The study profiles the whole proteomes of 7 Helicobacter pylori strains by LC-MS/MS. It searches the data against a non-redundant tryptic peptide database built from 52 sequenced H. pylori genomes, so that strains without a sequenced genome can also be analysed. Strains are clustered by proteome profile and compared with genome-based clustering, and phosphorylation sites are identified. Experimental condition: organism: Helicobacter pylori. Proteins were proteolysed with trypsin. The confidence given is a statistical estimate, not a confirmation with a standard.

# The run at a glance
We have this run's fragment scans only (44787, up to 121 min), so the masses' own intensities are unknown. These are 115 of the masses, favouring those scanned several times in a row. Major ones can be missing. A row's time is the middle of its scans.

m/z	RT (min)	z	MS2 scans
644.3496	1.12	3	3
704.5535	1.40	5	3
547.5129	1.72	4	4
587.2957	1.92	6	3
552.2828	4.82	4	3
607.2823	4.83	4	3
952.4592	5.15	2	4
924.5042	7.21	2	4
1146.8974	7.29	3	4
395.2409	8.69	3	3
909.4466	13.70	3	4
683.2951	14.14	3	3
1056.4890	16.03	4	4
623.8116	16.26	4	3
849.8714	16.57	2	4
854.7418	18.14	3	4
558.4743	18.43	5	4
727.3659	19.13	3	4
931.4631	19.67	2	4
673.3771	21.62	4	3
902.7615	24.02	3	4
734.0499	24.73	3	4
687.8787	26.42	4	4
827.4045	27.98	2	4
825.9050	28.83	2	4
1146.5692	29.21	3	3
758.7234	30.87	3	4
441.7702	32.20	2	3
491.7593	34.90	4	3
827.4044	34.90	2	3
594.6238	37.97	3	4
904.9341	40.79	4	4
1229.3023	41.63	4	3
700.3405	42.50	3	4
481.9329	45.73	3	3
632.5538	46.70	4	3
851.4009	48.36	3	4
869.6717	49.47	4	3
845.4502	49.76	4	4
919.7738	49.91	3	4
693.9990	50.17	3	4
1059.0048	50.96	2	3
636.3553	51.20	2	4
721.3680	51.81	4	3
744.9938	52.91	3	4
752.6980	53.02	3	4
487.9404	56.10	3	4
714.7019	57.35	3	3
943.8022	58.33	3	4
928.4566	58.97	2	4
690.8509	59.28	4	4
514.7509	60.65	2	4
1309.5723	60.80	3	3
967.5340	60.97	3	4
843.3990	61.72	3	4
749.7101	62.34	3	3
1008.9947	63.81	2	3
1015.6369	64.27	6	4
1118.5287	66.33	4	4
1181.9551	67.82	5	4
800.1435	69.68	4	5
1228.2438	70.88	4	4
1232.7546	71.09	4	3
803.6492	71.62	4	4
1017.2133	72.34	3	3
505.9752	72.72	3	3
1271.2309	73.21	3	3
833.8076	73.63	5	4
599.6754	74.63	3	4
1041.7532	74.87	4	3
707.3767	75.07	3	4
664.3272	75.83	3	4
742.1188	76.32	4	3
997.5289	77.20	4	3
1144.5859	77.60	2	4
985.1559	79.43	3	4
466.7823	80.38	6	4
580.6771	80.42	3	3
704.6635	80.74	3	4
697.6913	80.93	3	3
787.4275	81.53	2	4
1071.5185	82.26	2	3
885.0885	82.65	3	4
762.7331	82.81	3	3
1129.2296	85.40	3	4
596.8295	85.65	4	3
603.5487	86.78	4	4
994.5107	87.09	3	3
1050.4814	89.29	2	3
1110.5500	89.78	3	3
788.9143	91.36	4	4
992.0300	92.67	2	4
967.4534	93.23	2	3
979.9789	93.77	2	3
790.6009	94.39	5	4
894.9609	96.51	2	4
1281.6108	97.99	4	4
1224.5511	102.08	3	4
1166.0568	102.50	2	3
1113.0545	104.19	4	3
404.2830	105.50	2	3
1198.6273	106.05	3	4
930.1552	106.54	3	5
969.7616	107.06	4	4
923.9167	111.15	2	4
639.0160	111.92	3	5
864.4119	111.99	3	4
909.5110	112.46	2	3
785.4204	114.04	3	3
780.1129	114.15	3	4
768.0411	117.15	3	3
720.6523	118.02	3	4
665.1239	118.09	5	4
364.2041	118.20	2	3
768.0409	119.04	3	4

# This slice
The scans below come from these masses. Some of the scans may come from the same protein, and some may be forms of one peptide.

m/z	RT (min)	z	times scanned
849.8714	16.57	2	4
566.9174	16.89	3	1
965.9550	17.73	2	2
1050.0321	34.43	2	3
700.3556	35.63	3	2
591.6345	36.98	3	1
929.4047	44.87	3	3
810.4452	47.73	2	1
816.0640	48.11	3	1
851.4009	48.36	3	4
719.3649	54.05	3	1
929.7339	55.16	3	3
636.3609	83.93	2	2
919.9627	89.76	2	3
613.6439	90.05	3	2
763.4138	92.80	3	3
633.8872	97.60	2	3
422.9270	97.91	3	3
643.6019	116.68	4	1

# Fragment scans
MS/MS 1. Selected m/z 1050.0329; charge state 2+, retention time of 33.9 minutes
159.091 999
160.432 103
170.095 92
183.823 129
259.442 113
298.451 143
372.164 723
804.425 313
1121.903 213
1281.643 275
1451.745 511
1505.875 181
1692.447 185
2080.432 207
Fragment ions: y8 804.425 | y12 1281.643 | y14 1451.745 | b3 372.164 | imm. W 159.091
Match: NAWYLGISYQVGQASQSVK
Assignment confidence: 60%
Source protein: Outer membrane protein (BIZ48_03215, A0A0K9MUM7), if the peptide is right

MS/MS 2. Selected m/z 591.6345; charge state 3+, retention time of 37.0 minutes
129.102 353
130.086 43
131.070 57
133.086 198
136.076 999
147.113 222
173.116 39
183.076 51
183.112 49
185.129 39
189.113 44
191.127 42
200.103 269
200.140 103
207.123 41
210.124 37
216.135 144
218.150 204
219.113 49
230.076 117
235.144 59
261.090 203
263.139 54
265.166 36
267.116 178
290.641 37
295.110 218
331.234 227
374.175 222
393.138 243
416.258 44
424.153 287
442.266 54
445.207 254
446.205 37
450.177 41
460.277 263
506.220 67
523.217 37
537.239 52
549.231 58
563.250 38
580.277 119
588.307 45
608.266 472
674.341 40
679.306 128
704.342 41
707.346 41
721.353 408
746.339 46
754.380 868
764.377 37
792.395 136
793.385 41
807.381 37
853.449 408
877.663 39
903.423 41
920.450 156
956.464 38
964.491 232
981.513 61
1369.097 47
Fragment ions: y1 147.113 | y2 218.150 | y3 331.234 | y4 460.277 | y6 754.380 | y7 853.449 | y8 981.513 | b2 216.135 | b4 445.207 | b5 608.266 | b6 721.353 | b7 792.395 | b8 920.450 | y1-18 129.102 | y1-17 130.086 | y2-18 200.140 | y4-18 442.266 | y8-17 964.491 | b8-17 903.423 | a5 580.277 | int IA 185.129 | int AQ 200.103 | int ND 230.076 | int VY-28 235.144 | int ME 261.090 | int VY 263.139 | int YM-28 267.116 | int YM 295.110 | int MEL 374.175 | int NDY 393.138 | int YME 424.153 | int NDYI 506.220 | int VYME 523.217 | int YMEL 537.239 | imm. Y 136.076 | b4+i 446.205 | b7+i 793.385
Match: SKNDYIAQVYMELAK
Assignment confidence: 99%
Source protein: Ribonucleoside-diphosphate reductase subunit beta (nrdB, P55983)

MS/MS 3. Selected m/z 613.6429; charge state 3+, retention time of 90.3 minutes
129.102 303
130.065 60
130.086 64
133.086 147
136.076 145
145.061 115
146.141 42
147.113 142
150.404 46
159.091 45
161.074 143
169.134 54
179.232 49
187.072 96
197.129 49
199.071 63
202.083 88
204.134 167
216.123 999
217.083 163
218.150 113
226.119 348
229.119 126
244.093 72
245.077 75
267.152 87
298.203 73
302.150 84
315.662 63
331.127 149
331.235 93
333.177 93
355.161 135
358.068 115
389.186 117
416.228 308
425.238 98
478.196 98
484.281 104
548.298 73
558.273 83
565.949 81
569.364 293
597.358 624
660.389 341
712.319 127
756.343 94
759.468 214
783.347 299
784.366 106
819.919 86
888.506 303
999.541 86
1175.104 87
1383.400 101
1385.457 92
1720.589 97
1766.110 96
Fragment ions: y1 147.113 | y2 218.150 | y3 331.235 | y6 660.389 | y7 759.468 | y8 888.506 | b2 145.061 | b3 202.083 | b4 331.127 | b5 478.196 | y1-18 129.102 | y1-17 130.086 | y9-17 999.541 | int GGE 244.093 | int PQE 355.161
Match: SGGEFFTPQEVSELLAK
Assignment confidence: 99%
Source protein: site-specific DNA-methyltransferase (adenine-specific) (RGC63_02560, A0AAW9KBF3)

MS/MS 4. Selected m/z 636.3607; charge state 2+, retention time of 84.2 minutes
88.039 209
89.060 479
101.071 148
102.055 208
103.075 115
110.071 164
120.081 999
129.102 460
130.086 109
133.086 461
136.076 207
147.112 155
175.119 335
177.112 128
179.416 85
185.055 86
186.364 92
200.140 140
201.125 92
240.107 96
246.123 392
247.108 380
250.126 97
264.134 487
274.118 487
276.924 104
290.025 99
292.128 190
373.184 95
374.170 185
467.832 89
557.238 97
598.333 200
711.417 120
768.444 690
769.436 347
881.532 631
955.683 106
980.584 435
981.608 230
Fragment ions: y1 175.119 | y4 598.333 | y5 711.417 | y6 768.444 | y7 881.532 | y8 980.584 | b2 292.128 | b2-18 274.118 | b3-18 373.184 | b3-17 374.170 | a1 101.071 | a2 264.134 | imm. F 120.081 | imm. Y 136.076 | y6+i 769.436
Match: QYVLGILFYR
Assignment confidence: 99%
Source protein: site-specific DNA-methyltransferase (adenine-specific) (RGC63_02560, A0AAW9KBF3)

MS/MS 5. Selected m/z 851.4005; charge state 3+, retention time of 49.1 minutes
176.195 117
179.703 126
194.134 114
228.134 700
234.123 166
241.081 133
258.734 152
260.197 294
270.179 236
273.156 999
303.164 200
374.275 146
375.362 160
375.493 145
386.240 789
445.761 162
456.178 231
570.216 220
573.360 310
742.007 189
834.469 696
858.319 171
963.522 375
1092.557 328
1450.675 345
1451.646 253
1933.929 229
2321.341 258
Fragment ions: no assignments
Match: not identified

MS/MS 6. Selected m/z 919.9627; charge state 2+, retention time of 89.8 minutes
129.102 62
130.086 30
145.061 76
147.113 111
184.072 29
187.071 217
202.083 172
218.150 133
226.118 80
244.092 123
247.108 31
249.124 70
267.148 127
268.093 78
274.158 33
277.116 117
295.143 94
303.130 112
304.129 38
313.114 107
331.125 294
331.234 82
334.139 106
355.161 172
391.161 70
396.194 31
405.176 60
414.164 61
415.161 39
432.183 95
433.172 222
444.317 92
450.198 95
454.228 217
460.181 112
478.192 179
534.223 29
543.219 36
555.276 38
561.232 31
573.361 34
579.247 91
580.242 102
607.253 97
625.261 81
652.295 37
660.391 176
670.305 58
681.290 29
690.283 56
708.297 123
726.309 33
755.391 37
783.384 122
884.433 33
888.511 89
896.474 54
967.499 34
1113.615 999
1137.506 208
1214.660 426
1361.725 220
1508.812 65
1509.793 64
The same neutral mass as scan 3, at another charge. The peaks in common include scan 3's b3, b4, b5, y1, y2, y3, y6 and y8.
Fragment ions: y1 147.113 | y2 218.150 | y3 331.234 | y4 444.317 | y5 573.361 | y6 660.391 | y8 888.511 | y10 1113.615 | y11 1214.660 | y12 1361.725 | y13 1508.812 | b2 145.061 | b3 202.083 | b4 331.125 | b5 478.192 | b6 625.261 | b7 726.309 | y1-18 129.102 | y1-17 130.086 | b3-18 184.072 | b4-18 313.114 | b5-18 460.181 | b6-18 607.253 | b7-18 708.297 | a4 303.130 | a5 450.198 | int GE 187.071 | int PQ 226.118 | int GGE 244.092 | int FT 249.124 | int FF-28 267.148 | int EF 277.116 | int FF 295.143 | int GEF 334.139 | int PQE 355.161 | int GGEF 391.161 | int FFT 396.194 | int PQEV 454.228 | int PQEVSE 670.305 | a4+i 304.129 | y13+i 1509.793
Match: SGGEFFTPQEVSELLAK
Assignment confidence: 99%
Source protein: site-specific DNA-methyltransferase (adenine-specific) (RGC63_02560, A0AAW9KBF3)

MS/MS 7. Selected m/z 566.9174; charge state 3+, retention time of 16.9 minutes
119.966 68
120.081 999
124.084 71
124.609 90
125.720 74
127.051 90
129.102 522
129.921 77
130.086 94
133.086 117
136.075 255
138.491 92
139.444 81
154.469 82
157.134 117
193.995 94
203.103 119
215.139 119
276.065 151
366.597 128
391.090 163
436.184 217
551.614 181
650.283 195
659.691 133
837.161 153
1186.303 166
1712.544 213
Fragment ions: y3 436.184 | y5 650.283 | b2 276.065 | b3 391.090 | y1-18 129.102 | y1-17 130.086 | imm. F 120.081
Match: DC(cam)DIVIEGFVDC(cam)EK
Assignment confidence: 90%
Source protein: Menaquinone biosynthesis decarboxylase (F7218_05905, A0A7K1P194) (or a close relative)

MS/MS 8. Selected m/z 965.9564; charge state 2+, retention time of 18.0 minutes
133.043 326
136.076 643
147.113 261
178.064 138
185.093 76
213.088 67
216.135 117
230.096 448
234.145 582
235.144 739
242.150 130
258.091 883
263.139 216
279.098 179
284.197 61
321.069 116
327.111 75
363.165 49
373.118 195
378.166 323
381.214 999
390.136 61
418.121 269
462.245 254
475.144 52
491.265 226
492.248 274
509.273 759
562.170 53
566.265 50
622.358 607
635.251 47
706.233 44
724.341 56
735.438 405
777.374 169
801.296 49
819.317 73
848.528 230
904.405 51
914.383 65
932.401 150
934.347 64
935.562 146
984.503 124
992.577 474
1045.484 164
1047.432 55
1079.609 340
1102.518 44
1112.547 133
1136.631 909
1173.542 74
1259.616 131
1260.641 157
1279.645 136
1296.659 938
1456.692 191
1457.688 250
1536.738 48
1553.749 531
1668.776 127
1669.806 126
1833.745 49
Fragment ions: y1 147.113 | y2 234.145 | y3 381.214 | y4 509.273 | y5 622.358 | y6 735.438 | y7 848.528 | y8 935.562 | y9 992.577 | y10 1079.609 | y11 1136.631 | y12 1296.659 | y13 1456.692 | y14 1553.749 | y14^2 777.374 | y15 1668.776 | b2 263.139 | b3 378.166 | b5 635.251 | y2-18 216.135 | y4-18 491.265 | y4-17 492.248 | y12-17 1279.645 | a2 235.144 | int DP-28 185.093 | int DP 213.088 | int PC(cam)-28 230.096 | int LQ 242.150 | int PC(cam) 258.091 | int YD 279.098 | int C(cam)C(cam) 321.069 | int QFS 363.165 | int DPC(cam) 373.118 | int PC(cam)C(cam) 418.121 | int PC(cam)C(cam)G 475.144 | int PC(cam)C(cam)GS 562.170 | imm. C(cam) 133.043 | imm. Y 136.076 | y13+i 1457.688 | y15+i 1669.806
Match: VYDPC(cam)C(cam)GSGSLLLQFSK
Assignment confidence: 99%
Source protein: site-specific DNA-methyltransferase (adenine-specific) (RGC63_02560, A0AAW9KBF3)

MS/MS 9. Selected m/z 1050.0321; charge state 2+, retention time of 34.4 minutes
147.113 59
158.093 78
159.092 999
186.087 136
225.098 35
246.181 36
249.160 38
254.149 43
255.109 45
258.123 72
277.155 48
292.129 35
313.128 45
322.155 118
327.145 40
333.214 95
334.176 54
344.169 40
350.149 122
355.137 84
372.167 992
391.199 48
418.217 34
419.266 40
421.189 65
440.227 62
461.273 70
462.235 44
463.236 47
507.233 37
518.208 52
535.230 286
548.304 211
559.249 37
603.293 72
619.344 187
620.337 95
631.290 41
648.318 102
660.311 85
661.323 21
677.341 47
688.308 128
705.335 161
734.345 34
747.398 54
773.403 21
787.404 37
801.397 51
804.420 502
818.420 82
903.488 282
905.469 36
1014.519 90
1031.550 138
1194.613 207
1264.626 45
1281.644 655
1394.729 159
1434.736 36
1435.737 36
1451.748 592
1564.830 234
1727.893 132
Fragment ions: y1 147.113 | y2 246.181 | y3 333.214 | y4 461.273 | y5 548.304 | y6 619.344 | y7 747.398 | y8 804.420 | y9 903.488 | y10 1031.550 | y11 1194.613 | y12 1281.644 | y13 1394.729 | y14 1451.748 | y15 1564.830 | y16 1727.893 | b2 186.087 | b3 372.167 | b4 535.230 | b5 648.318 | b6 705.335 | b7 818.420 | y10-17 1014.519 | y12-17 1264.626 | b3-17 355.137 | b4-17 518.208 | b5-17 631.290 | b6-17 688.308 | b7-17 801.397 | a2 158.093 | a3 344.169 | a4 507.233 | a6 677.341 | int YL-28 249.160 | int AW 258.123 | int YL 277.155 | int YQ 292.129 | int WY-28 322.155 | int YLG 334.176 | int WY 350.149 | int YQV 391.199 | int AWY 421.189 | int WYL 463.236 | imm. W 159.092 | y6+i 620.337
Match: NAWYLGISYQVGQASQSVK
Assignment confidence: 99%
Source protein: Outer membrane protein (BIZ48_03215, A0A0K9MUM7)

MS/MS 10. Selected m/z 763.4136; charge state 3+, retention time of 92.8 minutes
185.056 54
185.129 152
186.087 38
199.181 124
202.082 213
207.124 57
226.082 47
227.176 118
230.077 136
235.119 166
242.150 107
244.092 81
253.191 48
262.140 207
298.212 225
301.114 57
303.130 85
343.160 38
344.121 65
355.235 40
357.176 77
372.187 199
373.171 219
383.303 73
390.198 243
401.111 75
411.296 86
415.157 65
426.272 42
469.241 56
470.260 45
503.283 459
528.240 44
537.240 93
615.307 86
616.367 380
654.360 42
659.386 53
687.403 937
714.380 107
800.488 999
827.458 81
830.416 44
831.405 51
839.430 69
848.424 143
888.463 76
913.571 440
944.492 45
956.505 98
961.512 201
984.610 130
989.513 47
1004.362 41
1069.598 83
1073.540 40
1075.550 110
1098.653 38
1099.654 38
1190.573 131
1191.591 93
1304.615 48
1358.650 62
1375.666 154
Fragment ions: y2 262.140 | y3 390.198 | y4 503.283 | y5 616.367 | y6 687.403 | y7 800.488 | y8 913.571 | y9 984.610 | y10 1098.653 | b2 202.082 | b3 303.130 | b5 537.240 | b8 848.424 | b9 961.512 | b10 1075.550 | b11 1190.573 | b12 1304.615 | b13 1375.666 | y3-18 372.187 | y3-17 373.171 | b2-17 185.056 | b8-18 830.416 | b8-17 831.405 | b9-17 944.492 | int AL 185.129 | int NA 186.087 | int LL-28 199.181 | int PH-28 207.124 | int LL 227.176 | int ND 230.077 | int PH 235.119 | int LQ 242.150 | int QD 244.092 | int ALL 298.212 | int DNA 301.114 | int LND 343.160 | int NDN 344.121 | int LLQ 355.235 | int LQD 357.176 | int LLAL 411.296 | int NDNA 415.157 | int ALLQ 426.272 | int LLQD 470.260 | int PHPTLL 659.386 | y10+i 1099.654 | b11+i 1191.591
Match: SNTPHPTLLNDNALLALLQDK
Assignment confidence: 99%
Source protein: Menaquinone biosynthesis decarboxylase (F7218_05905, A0A7K1P194)

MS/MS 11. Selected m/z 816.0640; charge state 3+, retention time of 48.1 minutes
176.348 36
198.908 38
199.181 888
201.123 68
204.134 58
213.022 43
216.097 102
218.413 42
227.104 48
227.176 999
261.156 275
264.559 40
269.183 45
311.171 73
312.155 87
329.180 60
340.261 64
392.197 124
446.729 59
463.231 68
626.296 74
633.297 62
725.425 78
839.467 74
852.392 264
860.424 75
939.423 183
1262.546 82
Fragment ions: y2 204.134 | y3 261.156 | y4 392.197 | y5 463.231 | y6 626.296 | y8 852.392 | y9 939.423 | y12 1262.546 | b2 227.176 | b3 340.261 | a2 199.181 | int IS 201.123 | int SQ 216.097 | int PE 227.104 | int ISQ-18 311.171 | int ISQ 329.180
Match: ILISQGIC(cam)DALDHASPEYAMGGK
Assignment confidence: 90%
Source protein: Menaquinone biosynthesis decarboxylase (F7218_05905, A0A7K1P194)

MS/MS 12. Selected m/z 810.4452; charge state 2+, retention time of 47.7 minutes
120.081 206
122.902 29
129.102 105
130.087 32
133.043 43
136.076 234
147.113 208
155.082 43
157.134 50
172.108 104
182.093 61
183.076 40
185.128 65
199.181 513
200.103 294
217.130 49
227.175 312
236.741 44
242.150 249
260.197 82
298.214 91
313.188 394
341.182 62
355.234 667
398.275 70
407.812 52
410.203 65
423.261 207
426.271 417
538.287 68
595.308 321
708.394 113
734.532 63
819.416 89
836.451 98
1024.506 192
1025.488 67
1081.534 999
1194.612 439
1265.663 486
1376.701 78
Fragment ions: y1 147.113 | y2 260.197 | y3 423.261 | y4 538.287 | y5 595.308 | y6 708.394 | y7 836.451 | y9 1024.506 | y10 1081.534 | y11 1194.612 | y12 1265.663 | b2 227.175 | b3 355.234 | b4 426.271 | y1-18 129.102 | y1-17 130.087 | a2 199.181 | a4 398.275 | int AI-28 157.134 | int QA-28 172.108 | int AI 185.128 | int QA 200.103 | int LQ 242.150 | int LQA 313.188 | imm. Y 136.076
Match: ILQAIGGMQLGDYLK
Assignment confidence: 99%
Source protein: site-specific DNA-methyltransferase (adenine-specific) (RGC63_02560, A0AAW9KBF3)

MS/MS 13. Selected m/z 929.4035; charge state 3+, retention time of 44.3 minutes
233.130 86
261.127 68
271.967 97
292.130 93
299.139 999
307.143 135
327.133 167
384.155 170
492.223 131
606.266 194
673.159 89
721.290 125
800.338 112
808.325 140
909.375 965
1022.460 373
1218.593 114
Fragment ions: y2 307.143 | y5 492.223 | y6 606.266 | y7 721.290 | y8 808.325 | y9 909.375 | y10 1022.460 | b2 327.133 | b3 384.155 | a2 299.139
Match: YYGFMDYGHAVFGANALTSDNGGAC(cam)K
Assignment confidence: 90%
Source protein: Outer membrane protein (BIZ48_03215, A0A0K9MUM7)

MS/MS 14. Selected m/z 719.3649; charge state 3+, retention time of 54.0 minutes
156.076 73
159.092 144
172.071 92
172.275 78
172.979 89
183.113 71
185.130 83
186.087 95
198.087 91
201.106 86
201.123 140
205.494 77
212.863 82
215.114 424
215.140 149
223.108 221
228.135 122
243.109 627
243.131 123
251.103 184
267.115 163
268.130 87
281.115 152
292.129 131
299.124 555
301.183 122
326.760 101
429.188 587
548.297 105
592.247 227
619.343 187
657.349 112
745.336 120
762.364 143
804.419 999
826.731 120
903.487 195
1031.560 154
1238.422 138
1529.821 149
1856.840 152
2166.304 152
Against scan 9, the neutral mass is about 57.02 Da heavier. Shared peaks include scan 9's y5, y6, y8, y9 and y10. Moved by the same mass: scan 9's b2 to 243.109, b3 to 429.188, b4 to 592.247, b6 to 762.364.
Fragment ions: y5 548.297 | y6 619.343 | y8 804.419 | y9 903.487 | y10 1031.560 | b1 172.071 | b2 243.109 | b3 429.188 | b4 592.247 | b6 762.364 | b6-17 745.336 | a2 215.114 | int IS-18 183.113 | int GQ 186.087 | int IS 201.123 | int SY-28 223.108 | int QV 228.135 | int SY 251.103 | int YQ 292.129 | imm. W 159.092
Match: (cam)-NAWYLGISYQVGQASQSVK
Assignment confidence: 90%
Source protein: Outer membrane protein (BIZ48_03215, A0A0K9MUM7)

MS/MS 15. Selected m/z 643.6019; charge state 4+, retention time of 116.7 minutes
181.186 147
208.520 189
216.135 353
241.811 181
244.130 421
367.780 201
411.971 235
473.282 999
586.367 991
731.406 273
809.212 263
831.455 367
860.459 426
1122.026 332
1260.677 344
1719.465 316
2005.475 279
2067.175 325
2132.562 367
Fragment ions: y4 473.282 | y5 586.367 | y7 831.455
Match: FIQRDEVTHLILFQNMINALR
Assignment confidence: 60%
Source protein: Ribonucleoside-diphosphate reductase subunit beta (nrdB, P55983), if the peptide is right

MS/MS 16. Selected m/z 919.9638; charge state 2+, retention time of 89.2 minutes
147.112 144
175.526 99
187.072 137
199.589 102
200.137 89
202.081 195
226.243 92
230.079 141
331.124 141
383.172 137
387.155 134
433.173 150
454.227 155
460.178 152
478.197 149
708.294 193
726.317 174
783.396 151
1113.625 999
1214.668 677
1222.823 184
The same precursor as scan 6. The peaks in common include that scan's b3, b4, b5, b7, y1, y10 and y11.
Fragment ions: y1 147.112 | y10 1113.625 | y11 1214.668 | b3 202.081 | b4 331.124 | b5 478.197 | b7 726.317 | y2-18 200.137 | b5-18 460.178 | b7-18 708.294 | int GE 187.072 | int PQEV 454.227
Match: SGGEFFTPQEVSELLAK
Assignment confidence: 90%
Source protein: site-specific DNA-methyltransferase (adenine-specific) (RGC63_02560, A0AAW9KBF3)

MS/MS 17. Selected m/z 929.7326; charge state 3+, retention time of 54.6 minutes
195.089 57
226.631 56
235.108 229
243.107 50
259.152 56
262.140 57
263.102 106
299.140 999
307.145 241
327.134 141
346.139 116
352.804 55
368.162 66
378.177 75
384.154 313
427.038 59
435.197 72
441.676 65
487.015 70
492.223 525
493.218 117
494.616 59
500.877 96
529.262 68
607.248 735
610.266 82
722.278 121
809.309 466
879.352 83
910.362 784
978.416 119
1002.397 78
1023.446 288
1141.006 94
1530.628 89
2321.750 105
Against scan 13, this peptide measures about 0.99 Da heavier. The peaks in common include scan 13's b2, b3, y2 and y5. Moved by the same mass: scan 13's y6 to 607.248, y7 to 722.278, y8 to 809.309, y9 to 910.362, y10 to 1023.446.
Fragment ions: y2 307.145 | y3 378.177 | y4 435.197 | y5 492.223 | y6 607.248 | y7 722.278 | y8 809.309 | y9 910.362 | y10 1023.446 | b2 327.134 | b3 384.154 | a2 299.140 | int GH 195.089 | int GAN 243.107 | int YGF 368.162 | y5+i 493.218
Match: YYGFMDYGHAVFGANALTSDN(deam)GGAC(cam)K
Assignment confidence: 90%
Source protein: Outer membrane protein (BIZ48_03215, A0A0K9MUM7)

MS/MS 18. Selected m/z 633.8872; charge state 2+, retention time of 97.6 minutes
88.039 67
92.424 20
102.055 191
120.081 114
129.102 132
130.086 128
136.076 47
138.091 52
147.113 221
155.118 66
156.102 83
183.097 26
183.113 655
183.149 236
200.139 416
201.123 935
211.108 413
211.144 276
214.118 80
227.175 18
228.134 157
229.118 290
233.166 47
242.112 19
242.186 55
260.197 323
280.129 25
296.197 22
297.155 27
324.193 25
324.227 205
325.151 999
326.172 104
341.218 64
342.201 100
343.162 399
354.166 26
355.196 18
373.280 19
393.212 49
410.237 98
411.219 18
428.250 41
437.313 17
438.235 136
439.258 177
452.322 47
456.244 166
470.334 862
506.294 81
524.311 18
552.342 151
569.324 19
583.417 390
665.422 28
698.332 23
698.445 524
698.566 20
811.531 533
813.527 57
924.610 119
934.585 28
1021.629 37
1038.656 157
Fragment ions: y1 147.113 | y2 260.197 | y3 373.280 | y4 470.334 | y5 583.417 | y6 698.445 | y7 811.531 | y8 924.610 | y9 1038.656 | b2 229.118 | b3 343.162 | b4 456.244 | b5 569.324 | y1-18 129.102 | y1-17 130.086 | y2-18 242.186 | y4-18 452.322 | y9-17 1021.629 | b2-18 211.108 | b3-18 325.151 | b4-18 438.235 | a1 102.055 | a2 201.123 | a4 428.250 | int LP-28 183.149 | int NL-28 200.139 | int LP 211.144 | int VN 214.118 | int LL 227.175 | int NL 228.134 | int LPI 324.227 | int DLP 326.172 | int NLL 341.218 | int LLD 342.201 | int LPIL 437.313 | int LDLP 439.258 | imm. D 88.039
Match: EVNLLDLPILK
Assignment confidence: 99%
Source protein: Menaquinone biosynthesis decarboxylase (F7218_05905, A0A7K1P194)

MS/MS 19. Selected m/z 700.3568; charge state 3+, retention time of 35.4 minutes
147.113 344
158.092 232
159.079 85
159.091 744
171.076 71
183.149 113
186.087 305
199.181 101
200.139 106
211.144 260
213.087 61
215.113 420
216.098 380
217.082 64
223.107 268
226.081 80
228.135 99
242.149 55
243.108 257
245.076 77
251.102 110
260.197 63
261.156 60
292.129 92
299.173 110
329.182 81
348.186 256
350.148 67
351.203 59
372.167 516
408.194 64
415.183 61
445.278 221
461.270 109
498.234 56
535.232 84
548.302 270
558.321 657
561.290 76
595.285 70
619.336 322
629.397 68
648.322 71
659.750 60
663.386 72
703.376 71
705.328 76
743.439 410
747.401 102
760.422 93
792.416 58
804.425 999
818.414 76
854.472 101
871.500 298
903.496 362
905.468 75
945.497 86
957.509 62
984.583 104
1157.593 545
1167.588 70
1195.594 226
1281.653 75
Same neutral mass as scan 9, at another charge. Shared peaks include scan 9's y1, y4, y5, y6, y7, y8, y9 and y12.
Fragment ions: y1 147.113 | y4 461.270 | y5 548.302 | y6 619.336 | y7 747.401 | y8 804.425 | y9 903.496 | y12 1281.653 | y17^2 957.509 | b2 186.087 | b3 372.167 | b4 535.232 | b5 648.322 | b6 705.328 | b7 818.414 | b8 905.468 | a2 158.092 | int AS 159.079 | int QV-28 200.139 | int SQ 216.098 | int SY-28 223.107 | int QV 228.135 | int SY 251.102 | int YQ 292.129 | int WY 350.148 | imm. W 159.091
Match: NAWYLGISYQVGQASQSVK
Assignment confidence: 99%
Source protein: Outer membrane protein (BIZ48_03215, A0A0K9MUM7)

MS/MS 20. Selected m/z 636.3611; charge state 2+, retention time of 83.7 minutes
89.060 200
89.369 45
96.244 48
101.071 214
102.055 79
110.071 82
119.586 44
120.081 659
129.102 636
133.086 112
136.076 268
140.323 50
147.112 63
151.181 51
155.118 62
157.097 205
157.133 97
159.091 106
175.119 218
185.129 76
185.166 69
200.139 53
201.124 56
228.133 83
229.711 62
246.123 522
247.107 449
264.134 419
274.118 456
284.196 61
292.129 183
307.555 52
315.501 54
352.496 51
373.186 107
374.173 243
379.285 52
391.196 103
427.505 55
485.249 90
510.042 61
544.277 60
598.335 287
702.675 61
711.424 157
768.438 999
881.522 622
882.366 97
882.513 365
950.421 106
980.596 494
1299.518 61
Same precursor as scan 4. Shared peaks include scan 4's b2, y1, y4, y5, y6, y7 and y8.
Fragment ions: y1 175.119 | y3 485.249 | y4 598.335 | y5 711.424 | y6 768.438 | y7 881.522 | y8 980.596 | b2 292.129 | b3 391.196 | b2-18 274.118 | b3-18 373.186 | b3-17 374.173 | b5-17 544.277 | a1 101.071 | a2 264.134 | int LGI 284.196 | imm. F 120.081 | imm. Y 136.076 | y7+i 882.513
Match: QYVLGILFYR
Assignment confidence: 99%
Source protein: site-specific DNA-methyltransferase (adenine-specific) (RGC63_02560, A0AAW9KBF3)

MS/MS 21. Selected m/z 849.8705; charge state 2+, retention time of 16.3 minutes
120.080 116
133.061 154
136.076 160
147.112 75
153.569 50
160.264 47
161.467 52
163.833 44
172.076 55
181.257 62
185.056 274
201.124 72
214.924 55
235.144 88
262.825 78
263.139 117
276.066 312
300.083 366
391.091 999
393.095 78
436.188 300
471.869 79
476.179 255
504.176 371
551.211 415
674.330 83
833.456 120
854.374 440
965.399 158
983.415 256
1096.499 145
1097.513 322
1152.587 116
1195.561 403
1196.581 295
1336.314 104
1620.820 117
Same neutral mass as scan 7, in a different charge state. Recurring here: scan 7's b2, b3 and y3.
Fragment ions: y1 147.112 | y3 436.188 | y4 551.211 | y7 854.374 | y8 983.415 | y9 1096.499 | y10 1195.561 | b2 276.066 | b3 391.091 | b4 504.176 | y8-18 965.399 | a4 476.179 | imm. F 120.080 | y10+i 1196.581
Match: DC(cam)DIVIEGFVDC(cam)EK
Assignment confidence: 99%
Source protein: Menaquinone biosynthesis decarboxylase (F7218_05905, A0A7K1P194) (or a close relative)

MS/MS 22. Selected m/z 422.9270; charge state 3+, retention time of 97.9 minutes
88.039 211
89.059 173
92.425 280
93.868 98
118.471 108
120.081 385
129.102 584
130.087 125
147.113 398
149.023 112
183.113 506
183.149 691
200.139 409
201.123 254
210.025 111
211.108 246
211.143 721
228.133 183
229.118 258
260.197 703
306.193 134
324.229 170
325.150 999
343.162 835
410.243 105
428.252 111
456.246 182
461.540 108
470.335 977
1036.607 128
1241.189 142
The same neutral mass as scan 18, at another charge and at about the same time. The peaks in common include scan 18's b2, b3, b4, y1, y2 and y4.
Fragment ions: y1 147.113 | y2 260.197 | y4 470.335 | b2 229.118 | b3 343.162 | b4 456.246 | y1-18 129.102 | y1-17 130.087 | b2-18 211.108 | b3-18 325.150 | a2 201.123 | a4 428.252 | int LP-28 183.149 | int NL-28 200.139 | int LP 211.143 | int NL 228.133 | int LPI 324.229 | imm. D 88.039
Match: EVNLLDLPILK
Assignment confidence: 99%
Source protein: Menaquinone biosynthesis decarboxylase (F7218_05905, A0A7K1P194)

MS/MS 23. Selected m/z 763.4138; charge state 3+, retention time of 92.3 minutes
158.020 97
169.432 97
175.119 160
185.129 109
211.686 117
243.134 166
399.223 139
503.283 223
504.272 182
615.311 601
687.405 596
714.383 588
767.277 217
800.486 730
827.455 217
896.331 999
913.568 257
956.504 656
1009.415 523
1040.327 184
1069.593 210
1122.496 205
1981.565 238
The same precursor as scan 10. The peaks in common include that scan's y4, y6, y7 and y8.
Fragment ions: y4 503.283 | y6 687.405 | y7 800.486 | y8 913.568 | y4-18^2 243.134
Match: SNTPHPTLLNDNALLALLQDK
Assignment confidence: 60%
Source protein: Menaquinone biosynthesis decarboxylase (F7218_05905, A0A7K1P194), if the peptide is right

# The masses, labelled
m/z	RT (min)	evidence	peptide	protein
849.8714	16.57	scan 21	DC(cam)DIVIEGFVDC(cam)EK	Menaquinone biosynthesis decarboxylase (A0A7K1P194) (or a close relative)
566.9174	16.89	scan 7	DC(cam)DIVIEGFVDC(cam)EK	Menaquinone biosynthesis decarboxylase (A0A7K1P194) (or a close relative)
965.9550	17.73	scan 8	VYDPC(cam)C(cam)GSGSLLLQFSK	site-specific DNA-methyltransferase (adenine-specific) (A0AAW9KBF3)
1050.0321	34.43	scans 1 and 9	NAWYLGISYQVGQASQSVK	Outer membrane protein (A0A0K9MUM7)
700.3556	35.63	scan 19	NAWYLGISYQVGQASQSVK	Outer membrane protein (A0A0K9MUM7)
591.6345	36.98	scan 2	SKNDYIAQVYMELAK	nrdB
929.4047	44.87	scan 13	YYGFMDYGHAVFGANALTSDNGGAC(cam)K	Outer membrane protein (A0A0K9MUM7)
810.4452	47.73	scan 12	ILQAIGGMQLGDYLK	site-specific DNA-methyltransferase (adenine-specific) (A0AAW9KBF3)
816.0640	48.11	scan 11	ILISQGIC(cam)DALDHASPEYAMGGK	Menaquinone biosynthesis decarboxylase (A0A7K1P194)
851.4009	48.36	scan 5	unlabelled	-
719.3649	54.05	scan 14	(cam)-NAWYLGISYQVGQASQSVK	Outer membrane protein (A0A0K9MUM7)
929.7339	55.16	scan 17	YYGFMDYGHAVFGANALTSDN(deam)GGAC(cam)K	Outer membrane protein (A0A0K9MUM7)
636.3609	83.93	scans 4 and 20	QYVLGILFYR	site-specific DNA-methyltransferase (adenine-specific) (A0AAW9KBF3)
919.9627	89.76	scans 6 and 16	SGGEFFTPQEVSELLAK	site-specific DNA-methyltransferase (adenine-specific) (A0AAW9KBF3)
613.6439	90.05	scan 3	SGGEFFTPQEVSELLAK	site-specific DNA-methyltransferase (adenine-specific) (A0AAW9KBF3)
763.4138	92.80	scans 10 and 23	SNTPHPTLLNDNALLALLQDK	Menaquinone biosynthesis decarboxylase (A0A7K1P194)
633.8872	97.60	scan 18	EVNLLDLPILK	Menaquinone biosynthesis decarboxylase (A0A7K1P194)
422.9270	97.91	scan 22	EVNLLDLPILK	Menaquinone biosynthesis decarboxylase (A0A7K1P194)
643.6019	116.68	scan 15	FIQRDEVTHLILFQNMINALR (uncertain)	nrdB, if the peptide is right

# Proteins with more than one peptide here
- Scans 3, 4, 6, 8, 12, 16 and 20: 4 peptides of site-specific DNA-methyltransferase (adenine-specific) (RGC63_02560, A0AAW9KBF3). These scans cover residues 39-48, 165-179, 203-219 and 231-247 of its 527 residues.
- Scans 7, 10, 11, 18, 21 and 22: 4 peptides of Menaquinone biosynthesis decarboxylase (F7218_05905, A0A7K1P194). These scans cover residues 136-146, 263-276, 421-443 and 452-472 of its 616 residues. 1 of the peptides could also come from a close relative. Scan 23 may belong here too.
- Scans 9, 13, 14, 17 and 19: 2 peptides of Outer membrane protein (BIZ48_03215, A0A0K9MUM7). These scans cover residues 47-65 and 112-137 of its 270 residues. Scan 1 may belong here too.